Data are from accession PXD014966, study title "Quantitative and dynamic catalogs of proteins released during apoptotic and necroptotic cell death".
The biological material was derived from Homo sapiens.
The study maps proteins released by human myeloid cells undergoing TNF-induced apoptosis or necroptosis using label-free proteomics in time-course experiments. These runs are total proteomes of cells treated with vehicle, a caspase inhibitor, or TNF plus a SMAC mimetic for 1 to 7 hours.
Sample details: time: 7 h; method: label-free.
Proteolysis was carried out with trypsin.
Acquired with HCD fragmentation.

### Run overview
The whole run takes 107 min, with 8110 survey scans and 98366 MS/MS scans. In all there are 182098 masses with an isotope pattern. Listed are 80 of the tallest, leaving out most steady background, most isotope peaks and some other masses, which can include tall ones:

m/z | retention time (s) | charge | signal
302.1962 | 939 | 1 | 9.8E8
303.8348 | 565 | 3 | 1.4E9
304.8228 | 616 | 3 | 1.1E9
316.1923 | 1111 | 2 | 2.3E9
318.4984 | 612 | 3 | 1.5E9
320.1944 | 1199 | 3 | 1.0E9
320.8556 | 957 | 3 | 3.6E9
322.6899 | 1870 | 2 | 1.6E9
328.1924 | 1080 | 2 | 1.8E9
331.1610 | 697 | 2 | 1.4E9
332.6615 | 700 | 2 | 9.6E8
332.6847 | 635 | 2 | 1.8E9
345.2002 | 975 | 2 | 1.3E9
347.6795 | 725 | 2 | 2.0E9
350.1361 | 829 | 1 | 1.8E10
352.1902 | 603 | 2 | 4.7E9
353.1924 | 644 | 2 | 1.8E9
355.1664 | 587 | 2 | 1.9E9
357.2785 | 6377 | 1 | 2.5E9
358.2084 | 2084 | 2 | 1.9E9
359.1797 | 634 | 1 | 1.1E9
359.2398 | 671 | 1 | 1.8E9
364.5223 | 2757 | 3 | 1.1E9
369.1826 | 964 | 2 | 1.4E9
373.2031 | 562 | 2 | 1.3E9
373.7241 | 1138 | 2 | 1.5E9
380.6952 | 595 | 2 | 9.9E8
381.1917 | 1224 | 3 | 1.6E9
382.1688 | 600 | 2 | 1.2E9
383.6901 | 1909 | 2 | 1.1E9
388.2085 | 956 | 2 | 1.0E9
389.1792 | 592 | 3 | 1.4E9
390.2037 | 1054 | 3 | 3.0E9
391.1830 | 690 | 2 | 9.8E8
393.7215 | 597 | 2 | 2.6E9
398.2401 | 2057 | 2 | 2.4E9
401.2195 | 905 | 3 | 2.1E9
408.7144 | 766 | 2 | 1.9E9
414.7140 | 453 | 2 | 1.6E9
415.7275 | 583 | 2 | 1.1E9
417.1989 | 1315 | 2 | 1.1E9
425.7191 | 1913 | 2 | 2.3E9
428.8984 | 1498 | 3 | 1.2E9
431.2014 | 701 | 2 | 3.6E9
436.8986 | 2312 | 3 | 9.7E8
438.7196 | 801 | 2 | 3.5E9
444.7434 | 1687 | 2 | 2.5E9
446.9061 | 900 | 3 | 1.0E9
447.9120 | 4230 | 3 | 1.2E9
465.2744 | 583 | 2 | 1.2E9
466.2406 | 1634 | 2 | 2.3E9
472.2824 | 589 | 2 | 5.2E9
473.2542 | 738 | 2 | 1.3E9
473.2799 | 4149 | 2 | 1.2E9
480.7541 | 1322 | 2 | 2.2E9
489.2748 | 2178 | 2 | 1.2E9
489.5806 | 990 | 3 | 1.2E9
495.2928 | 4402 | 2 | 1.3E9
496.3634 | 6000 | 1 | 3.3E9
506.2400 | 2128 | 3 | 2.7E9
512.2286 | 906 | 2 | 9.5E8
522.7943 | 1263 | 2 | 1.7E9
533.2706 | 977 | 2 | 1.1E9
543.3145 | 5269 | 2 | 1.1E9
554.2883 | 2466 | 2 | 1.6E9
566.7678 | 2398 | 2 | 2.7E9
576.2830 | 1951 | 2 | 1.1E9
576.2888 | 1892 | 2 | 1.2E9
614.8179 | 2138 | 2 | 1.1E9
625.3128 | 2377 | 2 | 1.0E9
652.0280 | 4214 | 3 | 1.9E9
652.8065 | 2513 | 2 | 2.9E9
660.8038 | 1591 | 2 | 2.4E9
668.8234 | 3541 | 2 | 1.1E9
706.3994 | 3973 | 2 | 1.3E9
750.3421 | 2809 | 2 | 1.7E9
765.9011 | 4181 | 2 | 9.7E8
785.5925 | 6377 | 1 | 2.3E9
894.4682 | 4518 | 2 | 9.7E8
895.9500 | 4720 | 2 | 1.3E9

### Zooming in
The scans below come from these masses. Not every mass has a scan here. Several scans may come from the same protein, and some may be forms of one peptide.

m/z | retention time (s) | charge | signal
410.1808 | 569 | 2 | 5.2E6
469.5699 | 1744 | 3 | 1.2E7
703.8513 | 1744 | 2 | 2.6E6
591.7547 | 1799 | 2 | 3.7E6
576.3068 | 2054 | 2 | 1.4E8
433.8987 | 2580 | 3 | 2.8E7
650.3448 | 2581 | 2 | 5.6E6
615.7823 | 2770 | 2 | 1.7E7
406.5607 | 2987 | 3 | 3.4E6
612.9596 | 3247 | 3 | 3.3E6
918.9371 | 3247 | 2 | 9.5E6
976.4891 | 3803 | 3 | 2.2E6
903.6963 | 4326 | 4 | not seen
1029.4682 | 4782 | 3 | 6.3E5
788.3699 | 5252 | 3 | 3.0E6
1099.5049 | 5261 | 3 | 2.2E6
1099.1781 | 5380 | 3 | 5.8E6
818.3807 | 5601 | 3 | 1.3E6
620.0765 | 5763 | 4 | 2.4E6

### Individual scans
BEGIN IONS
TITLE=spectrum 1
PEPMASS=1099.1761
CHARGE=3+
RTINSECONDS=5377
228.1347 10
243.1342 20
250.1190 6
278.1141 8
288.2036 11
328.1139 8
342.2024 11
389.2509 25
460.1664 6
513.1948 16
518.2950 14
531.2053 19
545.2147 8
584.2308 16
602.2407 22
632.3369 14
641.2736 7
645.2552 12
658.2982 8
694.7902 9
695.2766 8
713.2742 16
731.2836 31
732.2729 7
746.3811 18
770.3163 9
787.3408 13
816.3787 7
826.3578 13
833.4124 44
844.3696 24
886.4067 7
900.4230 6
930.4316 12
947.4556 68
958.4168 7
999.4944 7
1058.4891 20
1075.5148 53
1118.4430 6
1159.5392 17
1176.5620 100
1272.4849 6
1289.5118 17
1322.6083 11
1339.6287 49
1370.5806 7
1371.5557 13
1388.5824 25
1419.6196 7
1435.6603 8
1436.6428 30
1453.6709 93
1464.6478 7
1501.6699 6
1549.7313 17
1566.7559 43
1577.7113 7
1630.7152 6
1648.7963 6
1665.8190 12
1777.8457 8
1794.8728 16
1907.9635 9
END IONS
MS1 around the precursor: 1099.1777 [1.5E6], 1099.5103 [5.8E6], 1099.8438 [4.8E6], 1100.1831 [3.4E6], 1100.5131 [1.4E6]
Explained peaks:
288.2036	y2
389.2509	y3
518.2950	y4
632.3369	y5
746.3811	y6
833.4124	y7
947.4556	y8
1075.5148	y9
1176.5620	y10
1339.6287	y11
1453.6709	y12
1566.7559	y13
1665.8190	y14
1794.8728	y15
1907.9635	y16
460.1664	b5
531.2053	b6
602.2407	b7
731.2836	b8
844.3696	b9
958.4168	b10
1118.4430	b11
1289.5118	b13
1388.5824	b14
1501.6699	b15
1630.7152	b16
816.3787	y7-NH3
930.4316	y8-NH3
1058.4891	y9-NH3
1159.5392	y10-NH3
1322.6083	y11-NH3
1435.6603	y12-H2O
1436.6428	y12-NH3
1549.7313	y13-NH3
1648.7963	y14-NH3
1777.8457	y15-NH3
328.1139	b3-H2O
513.1948	b6-H2O
584.2308	b7-H2O
713.2742	b8-H2O
826.3578	b9-H2O
1272.4849	b13-NH3
1371.5557	b14-NH3
228.1347	int(IN)
243.1342	int(EI)
250.1190	int(NY-CO)
278.1141	int(NY)
342.2024	int(VIE)
Assignment: DTEGGAAEINC[Carbamidomethyl]NGVIEVINYTQNSNNETLR
Estimated confidence: confident, 99%
Protein: SRSF protein kinase 1 (SRPK1, Q96SB4)

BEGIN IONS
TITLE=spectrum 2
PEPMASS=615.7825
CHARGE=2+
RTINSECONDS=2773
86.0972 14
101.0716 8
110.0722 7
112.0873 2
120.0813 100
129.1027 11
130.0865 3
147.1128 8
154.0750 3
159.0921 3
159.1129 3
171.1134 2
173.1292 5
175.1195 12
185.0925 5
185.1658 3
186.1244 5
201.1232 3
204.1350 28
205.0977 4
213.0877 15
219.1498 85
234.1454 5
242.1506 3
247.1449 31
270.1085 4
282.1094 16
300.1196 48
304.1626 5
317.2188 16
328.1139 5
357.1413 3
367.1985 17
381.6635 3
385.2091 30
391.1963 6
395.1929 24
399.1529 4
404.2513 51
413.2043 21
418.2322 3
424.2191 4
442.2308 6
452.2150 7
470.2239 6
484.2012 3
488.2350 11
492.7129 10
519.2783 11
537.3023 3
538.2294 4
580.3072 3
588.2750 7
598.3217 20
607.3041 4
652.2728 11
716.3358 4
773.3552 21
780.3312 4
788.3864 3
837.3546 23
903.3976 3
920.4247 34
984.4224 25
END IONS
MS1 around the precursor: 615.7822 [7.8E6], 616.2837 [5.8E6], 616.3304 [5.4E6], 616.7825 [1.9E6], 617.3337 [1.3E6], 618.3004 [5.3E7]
Explained peaks:
175.1195	y1
304.1626	y2
391.1963	y3
538.2294	y4
652.2728	y5
780.3312	y6
837.3546	y7
984.4224	y8
492.7129	y8^2
247.1449	b2
588.2750	y5-CH4SO
716.3358	y6-CH4SO
381.6635	y6-H2O^2
773.3552	y7-CH4SO
920.4247	y8-CH4SO
484.2012	y8-NH3^2
219.1498	a2
101.0716	Imm-Q
112.0873	Imm-R-NH3
120.0813	Imm-F
Assignment: FVFGQNM[Oxidation]SER
Estimated confidence: confident, 99%
Protein: Ran-binding protein 3 (RANBP3, Q9H6Z4)

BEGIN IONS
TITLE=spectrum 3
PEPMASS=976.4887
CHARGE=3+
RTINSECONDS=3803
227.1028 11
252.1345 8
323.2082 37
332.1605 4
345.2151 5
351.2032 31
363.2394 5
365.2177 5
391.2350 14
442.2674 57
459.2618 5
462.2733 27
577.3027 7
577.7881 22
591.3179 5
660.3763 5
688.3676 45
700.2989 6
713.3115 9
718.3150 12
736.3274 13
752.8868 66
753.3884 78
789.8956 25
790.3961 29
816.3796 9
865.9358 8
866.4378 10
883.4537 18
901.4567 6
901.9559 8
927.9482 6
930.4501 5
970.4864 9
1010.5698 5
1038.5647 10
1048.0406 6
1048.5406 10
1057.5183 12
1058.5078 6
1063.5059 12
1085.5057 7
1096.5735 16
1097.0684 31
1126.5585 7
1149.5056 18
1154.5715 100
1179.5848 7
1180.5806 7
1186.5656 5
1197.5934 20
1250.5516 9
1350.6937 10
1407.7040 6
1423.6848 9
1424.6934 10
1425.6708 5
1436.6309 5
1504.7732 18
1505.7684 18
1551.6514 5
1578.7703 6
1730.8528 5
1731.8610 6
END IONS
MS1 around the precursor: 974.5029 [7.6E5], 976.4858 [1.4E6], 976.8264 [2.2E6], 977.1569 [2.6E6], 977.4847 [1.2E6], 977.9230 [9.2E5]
Explained peaks:
345.2151	y3
442.2674	y4
883.4537	y8
970.4864	y9
1057.5183	y10
1154.5715	y11
577.7881	y11^2
1350.6937	y13
1407.7040	y14
1504.7732	y15
752.8868	y15^2
1730.8528	y17
865.9358	y17^2
901.4567	y18^2
1048.0406	y21^2
1096.5735	y22^2
736.3274	b8
1126.5585	b12
1197.5934	b13
1423.6848	b15
718.3150	b8-H2O
1179.5848	b13-H2O
227.1028	int(PE)
252.1345	int(PGP)
351.2032	int(PGPV)
365.2177	int(PPVA)
391.2350	int(PPPV)
462.2733	int(PPPVA)
577.3027	int(PEPGPV)
591.3179	int(PPVAPE)
753.3884	y15^2 iso1
866.4378	y17^2 iso1
901.9559	y18^2 iso1
1048.5406	y21^2 iso1
1097.0684	y22^2 iso1
1180.5806	b13-H2O iso1
1424.6934	b15 iso1
1505.7684	y15 iso1
1731.8610	y17 iso1
Assignment: YGGSVGSQPPPVAPEPGPVPSSPSQEPPTK
Estimated confidence: probable, 90%
Protein: UBX domain-containing protein 1 (UBXN1, Q04323)

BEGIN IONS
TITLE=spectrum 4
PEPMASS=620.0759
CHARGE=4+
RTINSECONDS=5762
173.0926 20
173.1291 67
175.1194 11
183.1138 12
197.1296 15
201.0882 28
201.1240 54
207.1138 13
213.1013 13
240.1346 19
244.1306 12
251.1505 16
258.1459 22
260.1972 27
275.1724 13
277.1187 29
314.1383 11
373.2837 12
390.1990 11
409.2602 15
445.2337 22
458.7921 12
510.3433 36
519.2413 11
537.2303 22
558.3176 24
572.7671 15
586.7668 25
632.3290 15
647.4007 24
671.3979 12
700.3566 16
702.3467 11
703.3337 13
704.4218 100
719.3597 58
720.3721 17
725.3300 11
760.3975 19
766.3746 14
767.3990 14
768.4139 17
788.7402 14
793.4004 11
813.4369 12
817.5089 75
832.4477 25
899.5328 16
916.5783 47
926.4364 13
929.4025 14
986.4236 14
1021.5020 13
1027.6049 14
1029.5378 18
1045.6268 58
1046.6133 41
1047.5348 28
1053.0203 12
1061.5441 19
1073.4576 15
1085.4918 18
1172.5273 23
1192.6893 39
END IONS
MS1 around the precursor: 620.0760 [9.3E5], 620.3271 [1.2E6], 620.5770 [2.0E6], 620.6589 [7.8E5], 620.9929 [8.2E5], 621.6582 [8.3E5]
Explained peaks:
260.1972	y2
373.2837	y3
510.3433	y4
647.4007	y5
704.4218	y6
817.5089	y7
409.2602	y7^2
916.5783	y8
458.7921	y8^2
1045.6268	y9
1192.6893	y10
788.7402	y21^3
201.1240	b2
258.1459	b3
1053.0203	b19^2
702.3467	b19^3
1027.6049	y9-H2O
183.1138	b2-H2O
240.1346	b3-H2O
1021.5020	b10-H2O
173.1291	a2
244.1306	int(SGV)
251.1505	int(HI)
277.1187	int(FE)
445.2337	int(LGHH)
Assignment: ISGVNGTHIC[Carbamidomethyl]M[Oxidation]VFEVLGHHLLK
Estimated confidence: confident, 99%
Protein: SRSF protein kinase 1 (SRPK1, Q96SB4)
Probable co-eluting peptide: AELGTDLLSQLSLEDQK (3+), giving b2 201.0882, y2 275.1724, y3 390.1990, y4 519.2413, y5 632.3290, b7 700.3566, y6 719.3597, b8 813.4369, y7 832.4477, y9 1047.5348

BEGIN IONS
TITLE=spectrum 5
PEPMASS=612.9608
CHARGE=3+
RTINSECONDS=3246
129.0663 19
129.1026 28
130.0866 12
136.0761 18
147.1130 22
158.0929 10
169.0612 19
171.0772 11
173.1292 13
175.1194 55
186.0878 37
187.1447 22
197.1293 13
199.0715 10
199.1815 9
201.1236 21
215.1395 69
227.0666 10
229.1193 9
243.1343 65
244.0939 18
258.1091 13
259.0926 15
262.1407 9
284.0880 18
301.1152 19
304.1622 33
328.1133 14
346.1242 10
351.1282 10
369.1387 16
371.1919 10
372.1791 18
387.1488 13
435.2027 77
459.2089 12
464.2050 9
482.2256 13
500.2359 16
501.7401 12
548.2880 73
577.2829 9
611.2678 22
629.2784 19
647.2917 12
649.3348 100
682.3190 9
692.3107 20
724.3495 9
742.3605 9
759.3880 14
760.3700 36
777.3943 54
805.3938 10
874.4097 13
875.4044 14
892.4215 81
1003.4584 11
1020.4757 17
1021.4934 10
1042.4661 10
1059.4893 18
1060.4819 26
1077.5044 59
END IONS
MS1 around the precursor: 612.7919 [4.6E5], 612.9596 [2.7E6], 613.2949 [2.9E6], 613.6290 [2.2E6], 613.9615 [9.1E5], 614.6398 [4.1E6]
Explained peaks:
175.1194	y1
304.1622	y2
435.2027	y3
548.2880	y4
649.3348	y5
777.3943	y6
892.4215	y7
1020.4757	y8
1077.5044	y9
243.1343	b2
372.1791	b3
459.2089	b4
647.2917	b6
760.3700	b7
1060.4819	b10
158.0929	y1-NH3
759.3880	y6-H2O
874.4097	y7-H2O
1003.4584	y8-NH3
501.7401	y8-H2O^2
1059.4893	y9-H2O
724.3495	y13-H2O^2
629.2784	b6-H2O
742.3605	b7-H2O
1042.4661	b10-H2O
215.1395	a2
186.0878	int(GQ)
244.0939	int(QD)
259.0926	int(EE)
301.1152	int(GQD)
328.1133	int(EES-H2O)
346.1242	int(EES)
Assignment: LEESSTIGQDQTLMER
Estimated confidence: confident, 99%
Protein: SRSF protein kinase 1 (SRPK1, Q96SB4)

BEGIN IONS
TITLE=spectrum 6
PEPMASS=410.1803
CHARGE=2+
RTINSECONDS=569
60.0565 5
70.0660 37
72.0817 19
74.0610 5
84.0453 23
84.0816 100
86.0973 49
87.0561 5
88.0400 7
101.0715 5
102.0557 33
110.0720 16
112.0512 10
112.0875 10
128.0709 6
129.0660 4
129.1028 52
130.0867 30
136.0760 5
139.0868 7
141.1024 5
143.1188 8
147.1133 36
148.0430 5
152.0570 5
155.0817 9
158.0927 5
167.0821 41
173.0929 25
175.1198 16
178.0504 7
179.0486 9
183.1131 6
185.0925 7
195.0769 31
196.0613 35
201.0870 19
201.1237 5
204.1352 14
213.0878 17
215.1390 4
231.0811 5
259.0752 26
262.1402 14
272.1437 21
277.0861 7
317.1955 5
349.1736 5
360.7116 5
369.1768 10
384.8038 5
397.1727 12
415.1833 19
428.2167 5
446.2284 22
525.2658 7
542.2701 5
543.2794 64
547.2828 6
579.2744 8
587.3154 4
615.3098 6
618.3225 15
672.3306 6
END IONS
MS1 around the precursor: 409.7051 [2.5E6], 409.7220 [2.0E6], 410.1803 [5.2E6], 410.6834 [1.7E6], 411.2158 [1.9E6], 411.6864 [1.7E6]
Explained peaks:
147.1133	y1
262.1402	y2
349.1736	y3
446.2284	y4
543.2794	y5
272.1437	y5^2
277.0861	b2
129.1028	y1-H2O
130.0867	y1-NH3
428.2167	y4-H2O
525.2658	y5-H2O
213.0878	b2-CH4SO
259.0752	b2-H2O
102.0557	a1
397.1727	int(PPSD)
70.0660	Imm-P
84.0453	Imm-E-H2O
84.0816	Imm-K-NH3
88.0400	Imm-D
Assignment: EM[Oxidation]PPSDK
Estimated confidence: confident, 99%
Protein: ATP-binding cassette sub-family F member 2 (ABCF2, Q9UG63)

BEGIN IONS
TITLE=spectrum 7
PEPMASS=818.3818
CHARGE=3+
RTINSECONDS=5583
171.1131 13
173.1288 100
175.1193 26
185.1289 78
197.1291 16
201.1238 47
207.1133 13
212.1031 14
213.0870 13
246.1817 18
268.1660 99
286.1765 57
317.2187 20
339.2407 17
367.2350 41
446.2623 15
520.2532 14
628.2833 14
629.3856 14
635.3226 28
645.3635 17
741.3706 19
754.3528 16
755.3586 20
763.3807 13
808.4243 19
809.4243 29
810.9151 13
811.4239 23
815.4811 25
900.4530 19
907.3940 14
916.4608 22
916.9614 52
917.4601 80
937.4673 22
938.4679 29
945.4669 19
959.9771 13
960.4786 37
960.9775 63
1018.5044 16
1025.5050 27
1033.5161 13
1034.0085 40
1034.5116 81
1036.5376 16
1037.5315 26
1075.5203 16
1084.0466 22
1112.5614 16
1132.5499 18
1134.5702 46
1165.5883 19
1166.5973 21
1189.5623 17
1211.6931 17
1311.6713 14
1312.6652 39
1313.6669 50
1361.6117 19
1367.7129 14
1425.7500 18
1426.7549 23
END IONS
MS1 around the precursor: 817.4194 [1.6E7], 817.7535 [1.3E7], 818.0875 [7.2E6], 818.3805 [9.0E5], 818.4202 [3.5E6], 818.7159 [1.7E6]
Explained peaks:
175.1193	y1
635.3226	y5
763.3807	y6
1018.5044	y9
1075.5203	y10
1132.5499	y11
1189.5623	y12
1361.6117	y14
628.2833	b6
741.3706	b7
945.4669	b9
917.4601	a9
Assignment: ANHSAFLFGFGDGGGGPTQTMLDR
Estimated confidence: probable, 90%
Protein: Alpha-mannosidase 2C1 (MAN2C1, Q9NTJ4)
Probable co-eluting peptide: AITVFSPDGHLFQVEYAQEAVK (3+), giving b2 185.1289, y2 246.1817, b3 286.1765, y3 317.2187, y4 446.2623, y6 645.3635, y7 808.4243, y8 937.4673, b10 1025.5050, y9 1036.5376, y11 1311.6713

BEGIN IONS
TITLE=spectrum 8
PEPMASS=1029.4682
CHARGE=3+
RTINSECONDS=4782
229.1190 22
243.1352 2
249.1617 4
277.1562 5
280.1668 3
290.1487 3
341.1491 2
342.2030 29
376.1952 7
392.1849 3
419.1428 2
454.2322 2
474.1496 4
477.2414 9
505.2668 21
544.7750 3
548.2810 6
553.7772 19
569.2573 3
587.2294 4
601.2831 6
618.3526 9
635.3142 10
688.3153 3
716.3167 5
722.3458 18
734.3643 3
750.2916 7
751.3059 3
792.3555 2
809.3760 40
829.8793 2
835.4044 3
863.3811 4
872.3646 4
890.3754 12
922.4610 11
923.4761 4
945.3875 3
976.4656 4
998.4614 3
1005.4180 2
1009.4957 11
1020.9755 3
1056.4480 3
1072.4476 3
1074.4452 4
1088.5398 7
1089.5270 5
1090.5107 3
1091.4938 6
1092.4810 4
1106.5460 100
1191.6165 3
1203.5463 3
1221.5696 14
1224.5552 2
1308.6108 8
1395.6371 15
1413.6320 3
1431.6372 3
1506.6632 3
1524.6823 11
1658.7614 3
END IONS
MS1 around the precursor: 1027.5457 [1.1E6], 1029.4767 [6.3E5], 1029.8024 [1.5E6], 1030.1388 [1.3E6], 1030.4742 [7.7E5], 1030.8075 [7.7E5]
Explained peaks:
376.1952	y3
477.2414	y4
548.2810	y5
635.3142	y6
722.3458	y7
809.3760	y8
922.4610	y9
1009.4957	y10
1106.5460	y11
553.7772	y11^2
1221.5696	y12
1308.6108	y13
1395.6371	y14
1524.6823	y15
998.4614	y20^2
229.1190	b2
342.2030	b3
505.2668	b4
618.3526	b5
976.4656	b8
1091.4938	b9
792.3555	y8-NH3
1088.5398	y11-H2O
1089.5270	y11-NH3
544.7750	y11-H2O^2
1506.6632	y15-H2O
1431.6372	b13-H2O
243.1352	int(IE)
249.1617	int(IY-CO)
277.1562	int(IY)
419.1428	int(ESSD)
474.1496	int(NDED)
601.2831	int(PSSSIE)
Assignment: DLIYINDEDPSSSIESSDPSLSSSATSNR
Estimated confidence: confident, 99%
Protein: ETS-related transcription factor Elf-1 (ELF1, P32519)

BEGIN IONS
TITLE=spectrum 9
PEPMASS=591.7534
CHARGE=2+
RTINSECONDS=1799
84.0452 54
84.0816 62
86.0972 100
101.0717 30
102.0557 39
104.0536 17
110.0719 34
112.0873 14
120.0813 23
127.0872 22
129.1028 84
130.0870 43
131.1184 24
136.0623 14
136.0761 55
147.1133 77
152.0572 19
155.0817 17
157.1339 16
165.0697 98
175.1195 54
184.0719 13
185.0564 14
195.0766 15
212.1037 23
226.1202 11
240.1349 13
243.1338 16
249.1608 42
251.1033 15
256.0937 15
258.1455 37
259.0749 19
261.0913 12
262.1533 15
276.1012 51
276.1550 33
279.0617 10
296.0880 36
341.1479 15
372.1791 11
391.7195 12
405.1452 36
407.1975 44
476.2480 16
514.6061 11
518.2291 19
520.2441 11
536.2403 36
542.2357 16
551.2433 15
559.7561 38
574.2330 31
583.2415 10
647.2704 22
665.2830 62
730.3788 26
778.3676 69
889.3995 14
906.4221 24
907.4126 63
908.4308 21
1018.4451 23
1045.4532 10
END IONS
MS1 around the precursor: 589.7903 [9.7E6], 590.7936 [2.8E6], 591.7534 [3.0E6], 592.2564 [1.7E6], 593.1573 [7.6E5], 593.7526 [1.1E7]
Explained peaks:
147.1133	y1
276.1550	y2
407.1975	y3
536.2403	y4
665.2830	y5
778.3676	y6
907.4126	y7
276.1012	b2
405.1452	b3
518.2291	b4
647.2704	b5
129.1028	y1-H2O
130.0870	y1-NH3
258.1455	y2-H2O
889.3995	y7-H2O
1018.4451	y8-NH3
212.1037	b2-CH4SO
259.0749	b2-NH3
341.1479	b3-CH4SO
559.7561	prec-CH4SO^2
583.2415	prec-NH3^2
243.1338	int(EI)
261.0913	int(EM)
372.1791	int(EIE)
84.0452	Imm-E-H2O
84.0816	Imm-K-NH3
86.0972	Imm-L/I
101.0717	Imm-Q
102.0557	Imm-E
104.0536	Imm-M
Assignment: M[Oxidation]QEIEEMEK
Estimated confidence: confident, 99%
Protein: SRSF protein kinase 1 (SRPK1, Q96SB4)

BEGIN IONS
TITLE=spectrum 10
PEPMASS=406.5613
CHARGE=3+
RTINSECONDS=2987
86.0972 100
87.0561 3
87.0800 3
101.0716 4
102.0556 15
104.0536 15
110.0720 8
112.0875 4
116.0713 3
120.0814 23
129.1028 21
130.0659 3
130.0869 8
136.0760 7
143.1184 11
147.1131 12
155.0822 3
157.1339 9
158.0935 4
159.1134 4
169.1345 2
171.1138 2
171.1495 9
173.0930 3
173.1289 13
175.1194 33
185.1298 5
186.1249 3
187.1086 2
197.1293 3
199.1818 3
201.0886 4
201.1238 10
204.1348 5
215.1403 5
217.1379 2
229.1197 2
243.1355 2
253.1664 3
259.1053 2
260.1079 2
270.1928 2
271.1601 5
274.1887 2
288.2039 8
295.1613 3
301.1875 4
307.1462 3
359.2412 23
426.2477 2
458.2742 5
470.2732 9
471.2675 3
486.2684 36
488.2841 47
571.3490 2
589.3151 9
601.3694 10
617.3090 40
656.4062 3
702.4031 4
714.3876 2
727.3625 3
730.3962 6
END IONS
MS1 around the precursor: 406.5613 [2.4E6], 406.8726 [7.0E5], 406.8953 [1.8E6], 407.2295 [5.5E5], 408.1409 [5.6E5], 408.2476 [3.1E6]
Explained peaks:
175.1194	y1
288.2039	y2
359.2412	y3
488.2841	y4
601.3694	y5
301.1875	y5^2
270.1928	b2
486.2684	b4
617.3090	b5
730.3962	b6
158.0935	y1-NH3
470.2732	y4-H2O
253.1664	b2-NH3
458.2742	a4
589.3151	a5
702.4031	a6
157.1339	int(AI-CO)
173.0930	int(EA-CO)
185.1298	int(AI)
201.0886	int(EA)
215.1403	int(IE-CO)
243.1355	int(IE)
86.0972	Imm-L/I
102.0556	Imm-E
104.0536	Imm-M
112.0875	Imm-R-NH3
Assignment: LRSEMIEAIR
Estimated confidence: confident, 99%
Protein: Pumilio homolog 3 (PUM3, Q15397)

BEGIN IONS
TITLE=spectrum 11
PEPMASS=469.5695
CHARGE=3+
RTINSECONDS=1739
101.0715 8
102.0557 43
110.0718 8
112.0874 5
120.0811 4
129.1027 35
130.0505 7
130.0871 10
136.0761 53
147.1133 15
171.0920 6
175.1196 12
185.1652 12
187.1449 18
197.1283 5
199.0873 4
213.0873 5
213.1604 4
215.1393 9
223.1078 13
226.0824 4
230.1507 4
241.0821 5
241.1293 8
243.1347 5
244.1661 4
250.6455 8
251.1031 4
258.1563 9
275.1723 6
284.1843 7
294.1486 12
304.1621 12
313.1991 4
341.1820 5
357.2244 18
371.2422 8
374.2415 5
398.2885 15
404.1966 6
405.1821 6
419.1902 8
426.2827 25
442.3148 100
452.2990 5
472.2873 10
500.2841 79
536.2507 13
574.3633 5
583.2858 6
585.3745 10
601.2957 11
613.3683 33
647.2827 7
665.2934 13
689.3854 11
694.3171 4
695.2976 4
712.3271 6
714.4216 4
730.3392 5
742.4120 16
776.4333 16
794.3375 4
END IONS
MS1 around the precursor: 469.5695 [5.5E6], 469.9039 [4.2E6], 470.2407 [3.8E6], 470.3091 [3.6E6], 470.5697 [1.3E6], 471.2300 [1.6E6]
Explained peaks:
147.1133	y1
294.1486	y2
536.2507	y4
665.2934	y5
794.3375	y6
258.1563	b2
371.2422	b3
500.2841	b4
250.6455	b4^2
613.3683	b5
742.4120	b6
129.1027	y1-H2O
130.0871	y1-NH3
230.1507	y2-CH4SO
404.1966	y3-H2O
405.1821	y3-NH3
601.2957	y5-CH4SO
647.2827	y5-H2O
730.3392	y6-CH4SO
241.1293	b2-NH3
472.2873	a4
585.3745	a5
101.0715	Imm-Q
102.0557	Imm-E
112.0874	Imm-R-NH3
Assignment: TRLELEENQM[Oxidation]K
Estimated confidence: confident, 99%
Protein: ATP-binding cassette sub-family F member 2 (ABCF2, Q9UG63)

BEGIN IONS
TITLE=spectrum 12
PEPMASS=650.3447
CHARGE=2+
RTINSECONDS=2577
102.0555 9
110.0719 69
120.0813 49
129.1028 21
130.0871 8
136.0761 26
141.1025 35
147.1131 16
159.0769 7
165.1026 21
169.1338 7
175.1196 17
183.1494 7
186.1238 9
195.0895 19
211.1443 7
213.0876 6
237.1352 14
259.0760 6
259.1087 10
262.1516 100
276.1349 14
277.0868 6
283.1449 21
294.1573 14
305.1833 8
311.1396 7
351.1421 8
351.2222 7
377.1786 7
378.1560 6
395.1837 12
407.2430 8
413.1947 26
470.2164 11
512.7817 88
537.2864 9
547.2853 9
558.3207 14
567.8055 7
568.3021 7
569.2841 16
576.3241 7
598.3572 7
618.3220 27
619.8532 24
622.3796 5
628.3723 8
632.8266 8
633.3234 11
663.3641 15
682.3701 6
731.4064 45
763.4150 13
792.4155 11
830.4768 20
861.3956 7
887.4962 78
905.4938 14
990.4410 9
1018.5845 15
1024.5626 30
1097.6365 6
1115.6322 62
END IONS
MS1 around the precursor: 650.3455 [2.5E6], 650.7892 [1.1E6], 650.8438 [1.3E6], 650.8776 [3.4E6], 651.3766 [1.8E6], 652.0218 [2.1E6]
Explained peaks:
175.1196	y1
262.1516	y2
377.1786	y3
547.2853	y5
618.3220	y6
731.4064	y7
830.4768	y8
887.4962	y9
1024.5626	y10
512.7817	y10^2
276.1349	b2
413.1947	b3
470.2164	b4
569.2841	b5
682.3701	b6
567.8055	y11-H2O^2
568.3021	y11-NH3^2
259.1087	b2-NH3
395.1837	b3-H2O
905.4938	b9-H2O
195.0895	int(HG)
294.1573	int(HGV)
407.2430	int(HGVI)
110.0719	Imm-H
120.0813	Imm-F
Assignment: FQHGVIAAVDSR
Estimated confidence: confident, 99%
Protein: Proteasome subunit beta type-8 (PSMB8, P28062)

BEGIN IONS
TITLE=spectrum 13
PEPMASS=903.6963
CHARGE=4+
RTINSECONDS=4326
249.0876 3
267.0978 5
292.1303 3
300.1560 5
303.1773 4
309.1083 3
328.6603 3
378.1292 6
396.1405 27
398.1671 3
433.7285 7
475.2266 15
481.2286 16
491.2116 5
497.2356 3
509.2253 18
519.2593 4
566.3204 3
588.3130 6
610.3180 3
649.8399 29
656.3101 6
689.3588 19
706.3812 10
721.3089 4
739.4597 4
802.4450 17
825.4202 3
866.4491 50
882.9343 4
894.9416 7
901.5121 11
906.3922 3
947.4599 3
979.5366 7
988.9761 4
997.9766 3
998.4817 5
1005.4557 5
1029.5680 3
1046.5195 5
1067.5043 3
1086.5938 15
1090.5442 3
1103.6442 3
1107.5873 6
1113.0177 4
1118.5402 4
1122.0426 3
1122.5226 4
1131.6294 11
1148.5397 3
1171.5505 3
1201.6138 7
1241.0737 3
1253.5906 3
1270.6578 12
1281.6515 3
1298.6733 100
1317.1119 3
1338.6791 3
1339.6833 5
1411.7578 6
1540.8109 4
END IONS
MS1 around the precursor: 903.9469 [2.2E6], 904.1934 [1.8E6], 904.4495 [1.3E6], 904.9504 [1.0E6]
Explained peaks:
303.1773	y2
519.2593	y4
656.3101	y5
328.6603	y5^2
866.4491	y7
433.7285	y7^2
979.5366	y8
1107.5873	y9
1270.6578	y10
1241.0737	y20^2
300.1560	b3
739.4597	b7
1131.6294	b11
566.3204	b11^2
825.4202	b15^2
882.9343	b16^2
947.4599	b17^2
997.9766	b18^2
1171.5505	b21^2
1317.1119	b23^2
988.9761	b18-H2O^2
1113.0177	b20-H2O^2
998.4817	b18^2 iso1
Assignment: GIELAVRPHSAPEYEDETM[Oxidation]TVYQIPIHSEQR
Estimated confidence: probable, 90%
Protein: Zinc phosphodiesterase ELAC protein 2 (ELAC2, Q9BQ52)

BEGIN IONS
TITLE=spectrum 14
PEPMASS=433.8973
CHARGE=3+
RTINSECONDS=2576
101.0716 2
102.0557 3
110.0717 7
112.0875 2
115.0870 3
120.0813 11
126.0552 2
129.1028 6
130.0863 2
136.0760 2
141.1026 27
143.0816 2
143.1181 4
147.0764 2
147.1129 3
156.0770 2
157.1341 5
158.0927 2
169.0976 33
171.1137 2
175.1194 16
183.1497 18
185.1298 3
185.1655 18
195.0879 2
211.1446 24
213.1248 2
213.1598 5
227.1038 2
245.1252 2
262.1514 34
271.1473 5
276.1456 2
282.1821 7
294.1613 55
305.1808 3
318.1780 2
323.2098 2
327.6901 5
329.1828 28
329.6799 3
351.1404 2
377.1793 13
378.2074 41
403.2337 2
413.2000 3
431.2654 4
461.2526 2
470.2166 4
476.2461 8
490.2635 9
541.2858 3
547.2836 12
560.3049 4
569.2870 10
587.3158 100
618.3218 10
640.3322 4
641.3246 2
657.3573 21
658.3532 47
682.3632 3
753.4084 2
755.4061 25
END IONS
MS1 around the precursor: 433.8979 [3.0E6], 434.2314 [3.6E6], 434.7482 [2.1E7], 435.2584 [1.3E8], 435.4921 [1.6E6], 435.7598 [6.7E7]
Same neutral mass as scan 12, in a different charge state and at about the same time. Recurring here: scan 12's b4, b5, b6, y1, y2, y3, y5 and y6.
Explained peaks:
175.1194	y1
262.1514	y2
377.1793	y3
476.2461	y4
547.2836	y5
618.3218	y6
413.2000	b3
470.2166	b4
569.2870	b5
682.3632	b6
753.4084	b7
158.0927	y1-NH3
245.1252	y2-NH3
541.2858	a5
101.0716	Imm-Q
110.0717	Imm-H
112.0875	Imm-R-NH3
120.0813	Imm-F
Assignment: FQHGVIAAVDSR
Estimated confidence: confident, 99%
Protein: Proteasome subunit beta type-8 (PSMB8, P28062)

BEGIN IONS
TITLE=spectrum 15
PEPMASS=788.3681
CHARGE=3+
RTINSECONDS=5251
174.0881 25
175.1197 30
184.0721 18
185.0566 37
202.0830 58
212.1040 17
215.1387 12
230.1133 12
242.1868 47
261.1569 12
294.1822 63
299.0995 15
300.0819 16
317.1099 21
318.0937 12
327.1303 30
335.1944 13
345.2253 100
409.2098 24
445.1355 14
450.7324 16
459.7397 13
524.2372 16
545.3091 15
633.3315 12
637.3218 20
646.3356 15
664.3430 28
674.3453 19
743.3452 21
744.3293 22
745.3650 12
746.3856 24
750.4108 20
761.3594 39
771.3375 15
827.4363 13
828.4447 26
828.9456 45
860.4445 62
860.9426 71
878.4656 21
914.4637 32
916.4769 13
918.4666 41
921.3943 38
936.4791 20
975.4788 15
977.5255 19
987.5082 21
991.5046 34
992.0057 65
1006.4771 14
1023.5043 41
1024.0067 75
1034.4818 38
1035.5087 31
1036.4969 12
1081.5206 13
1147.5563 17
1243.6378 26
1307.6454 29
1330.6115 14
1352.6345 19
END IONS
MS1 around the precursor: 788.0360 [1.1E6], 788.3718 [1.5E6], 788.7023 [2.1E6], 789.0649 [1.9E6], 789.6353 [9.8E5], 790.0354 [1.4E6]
Explained peaks:
294.1822	y2
409.2098	y3
524.2372	y4
637.3218	y5
750.4108	y6
878.4656	y7
977.5255	y8
860.4445	y14^2
975.4788	y16^2
1024.0067	y17^2
1081.5206	y18^2
202.0830	b2
317.1099	b3
746.3856	y12-NH3^2
828.4447	y14-CH4SO^2
184.0721	b2-H2O
185.0566	b2-NH3
299.0995	b3-H2O
300.0819	b3-NH3
174.0881	a2
327.1303	int(DPN)
828.9456	y14-CH4SO^2 iso1
860.9426	y14^2 iso1
Assignment: NSDPN[Deamidated]DPNREM[Oxidation]VVQLLDDFK
Estimated confidence: possible, 55%
Could also be: NSDPNDPN[Deamidated]REM[Oxidation]VVQLLDDFK - unlikely, 35%
Localization is not certain.
Protein: SRSF protein kinase 1 (SRPK1, Q96SB4)

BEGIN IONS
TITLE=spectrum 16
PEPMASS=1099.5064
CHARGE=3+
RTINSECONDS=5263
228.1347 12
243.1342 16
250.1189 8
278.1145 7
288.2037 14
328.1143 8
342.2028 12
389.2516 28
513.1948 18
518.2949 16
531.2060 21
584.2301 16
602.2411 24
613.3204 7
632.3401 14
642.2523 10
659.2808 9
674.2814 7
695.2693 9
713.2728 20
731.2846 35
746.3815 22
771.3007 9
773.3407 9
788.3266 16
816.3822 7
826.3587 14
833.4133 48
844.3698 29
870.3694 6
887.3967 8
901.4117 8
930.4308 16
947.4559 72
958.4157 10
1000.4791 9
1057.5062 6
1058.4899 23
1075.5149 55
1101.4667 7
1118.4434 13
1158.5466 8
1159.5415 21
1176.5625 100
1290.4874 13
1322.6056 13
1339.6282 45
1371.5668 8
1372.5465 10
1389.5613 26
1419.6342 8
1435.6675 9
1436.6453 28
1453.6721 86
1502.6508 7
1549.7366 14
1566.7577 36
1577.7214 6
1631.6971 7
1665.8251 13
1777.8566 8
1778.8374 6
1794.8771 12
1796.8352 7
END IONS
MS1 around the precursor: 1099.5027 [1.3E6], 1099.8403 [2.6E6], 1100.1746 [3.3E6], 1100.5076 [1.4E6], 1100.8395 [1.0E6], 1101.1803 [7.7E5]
Against scan 1, the neutral mass is about 0.99 Da heavier. The peaks in common include that scan's y8, y9, y10, y11, y12, y13, y14 and y15. Moved by the same mass: scan 1's b13 to 1290.4874, b14 to 1389.5613, b15 to 1502.6508, b16 to 1631.6971.
Explained peaks:
288.2037	y2
389.2516	y3
518.2949	y4
632.3401	y5
746.3815	y6
833.4133	y7
947.4559	y8
1075.5149	y9
1176.5625	y10
1339.6282	y11
1453.6721	y12
1566.7577	y13
1665.8251	y14
1794.8771	y15
531.2060	b6
602.2411	b7
731.2846	b8
844.3698	b9
958.4157	b10
1118.4434	b11
1290.4874	b13
1389.5613	b14
1502.6508	b15
1631.6971	b16
816.3822	y7-NH3
930.4308	y8-NH3
1057.5062	y9-H2O
1058.4899	y9-NH3
1158.5466	y10-H2O
1159.5415	y10-NH3
1322.6056	y11-NH3
1435.6675	y12-H2O
1436.6453	y12-NH3
1549.7366	y13-NH3
328.1143	b3-H2O
513.1948	b6-H2O
584.2301	b7-H2O
713.2728	b8-H2O
826.3587	b9-H2O
1372.5465	b14-NH3
228.1347	int(IN)
243.1342	int(EI)
250.1189	int(NY-CO)
278.1145	int(NY)
342.2028	int(VIE)
Assignment: DTEGGAAEINC[Carbamidomethyl]N[Deamidated]GVIEVINYTQNSNNETLR
Estimated confidence: probable, 95%
Protein: SRSF protein kinase 1 (SRPK1, Q96SB4)

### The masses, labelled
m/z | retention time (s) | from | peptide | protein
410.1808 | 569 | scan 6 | EM[Oxidation]PPSDK | ABCF2
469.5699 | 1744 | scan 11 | TRLELEENQM[Oxidation]K | ABCF2
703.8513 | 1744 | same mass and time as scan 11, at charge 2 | TRLELEENQM[Oxidation]K | ABCF2
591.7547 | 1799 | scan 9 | M[Oxidation]QEIEEMEK | SRPK1
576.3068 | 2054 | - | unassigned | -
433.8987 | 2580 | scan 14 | FQHGVIAAVDSR | PSMB8
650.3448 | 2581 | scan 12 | FQHGVIAAVDSR | PSMB8
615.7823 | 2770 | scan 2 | FVFGQNM[Oxidation]SER | RANBP3
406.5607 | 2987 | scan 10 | LRSEMIEAIR | PUM3
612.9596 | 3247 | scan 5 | LEESSTIGQDQTLMER | SRPK1
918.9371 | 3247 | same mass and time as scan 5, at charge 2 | LEESSTIGQDQTLMER | SRPK1
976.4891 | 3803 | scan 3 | YGGSVGSQPPPVAPEPGPVPSSPSQEPPTK | UBXN1
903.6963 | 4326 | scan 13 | GIELAVRPHSAPEYEDETM[Oxidation]TVYQIPIHSEQR | ELAC2
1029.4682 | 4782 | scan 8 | DLIYINDEDPSSSIESSDPSLSSSATSNR | ELF1
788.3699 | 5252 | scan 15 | NSDPN[Deamidated]DPNREM[Oxidation]VVQLLDDFK (site uncertain) | SRPK1
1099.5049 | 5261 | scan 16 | DTEGGAAEINC[Carbamidomethyl]N[Deamidated]GVIEVINYTQNSNNETLR | SRPK1
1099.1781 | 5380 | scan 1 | DTEGGAAEINC[Carbamidomethyl]NGVIEVINYTQNSNNETLR | SRPK1
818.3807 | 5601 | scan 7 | ANHSAFLFGFGDGGGGPTQTMLDR | MAN2C1
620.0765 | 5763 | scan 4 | ISGVNGTHIC[Carbamidomethyl]M[Oxidation]VFEVLGHHLLK | SRPK1

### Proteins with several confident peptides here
- Scans 1, 4, 5, 9, 15 and 16: 5 peptides of SRSF protein kinase 1 (SRPK1, Q96SB4). These scans cover residues 133-174, 286-294 and 330-375 of its 655 residues.
- Scans 6 and 11: 2 peptides of ATP-binding cassette sub-family F member 2 (ABCF2, Q9UG63). These scans cover residues 150-156 and 316-326 of its 623 residues.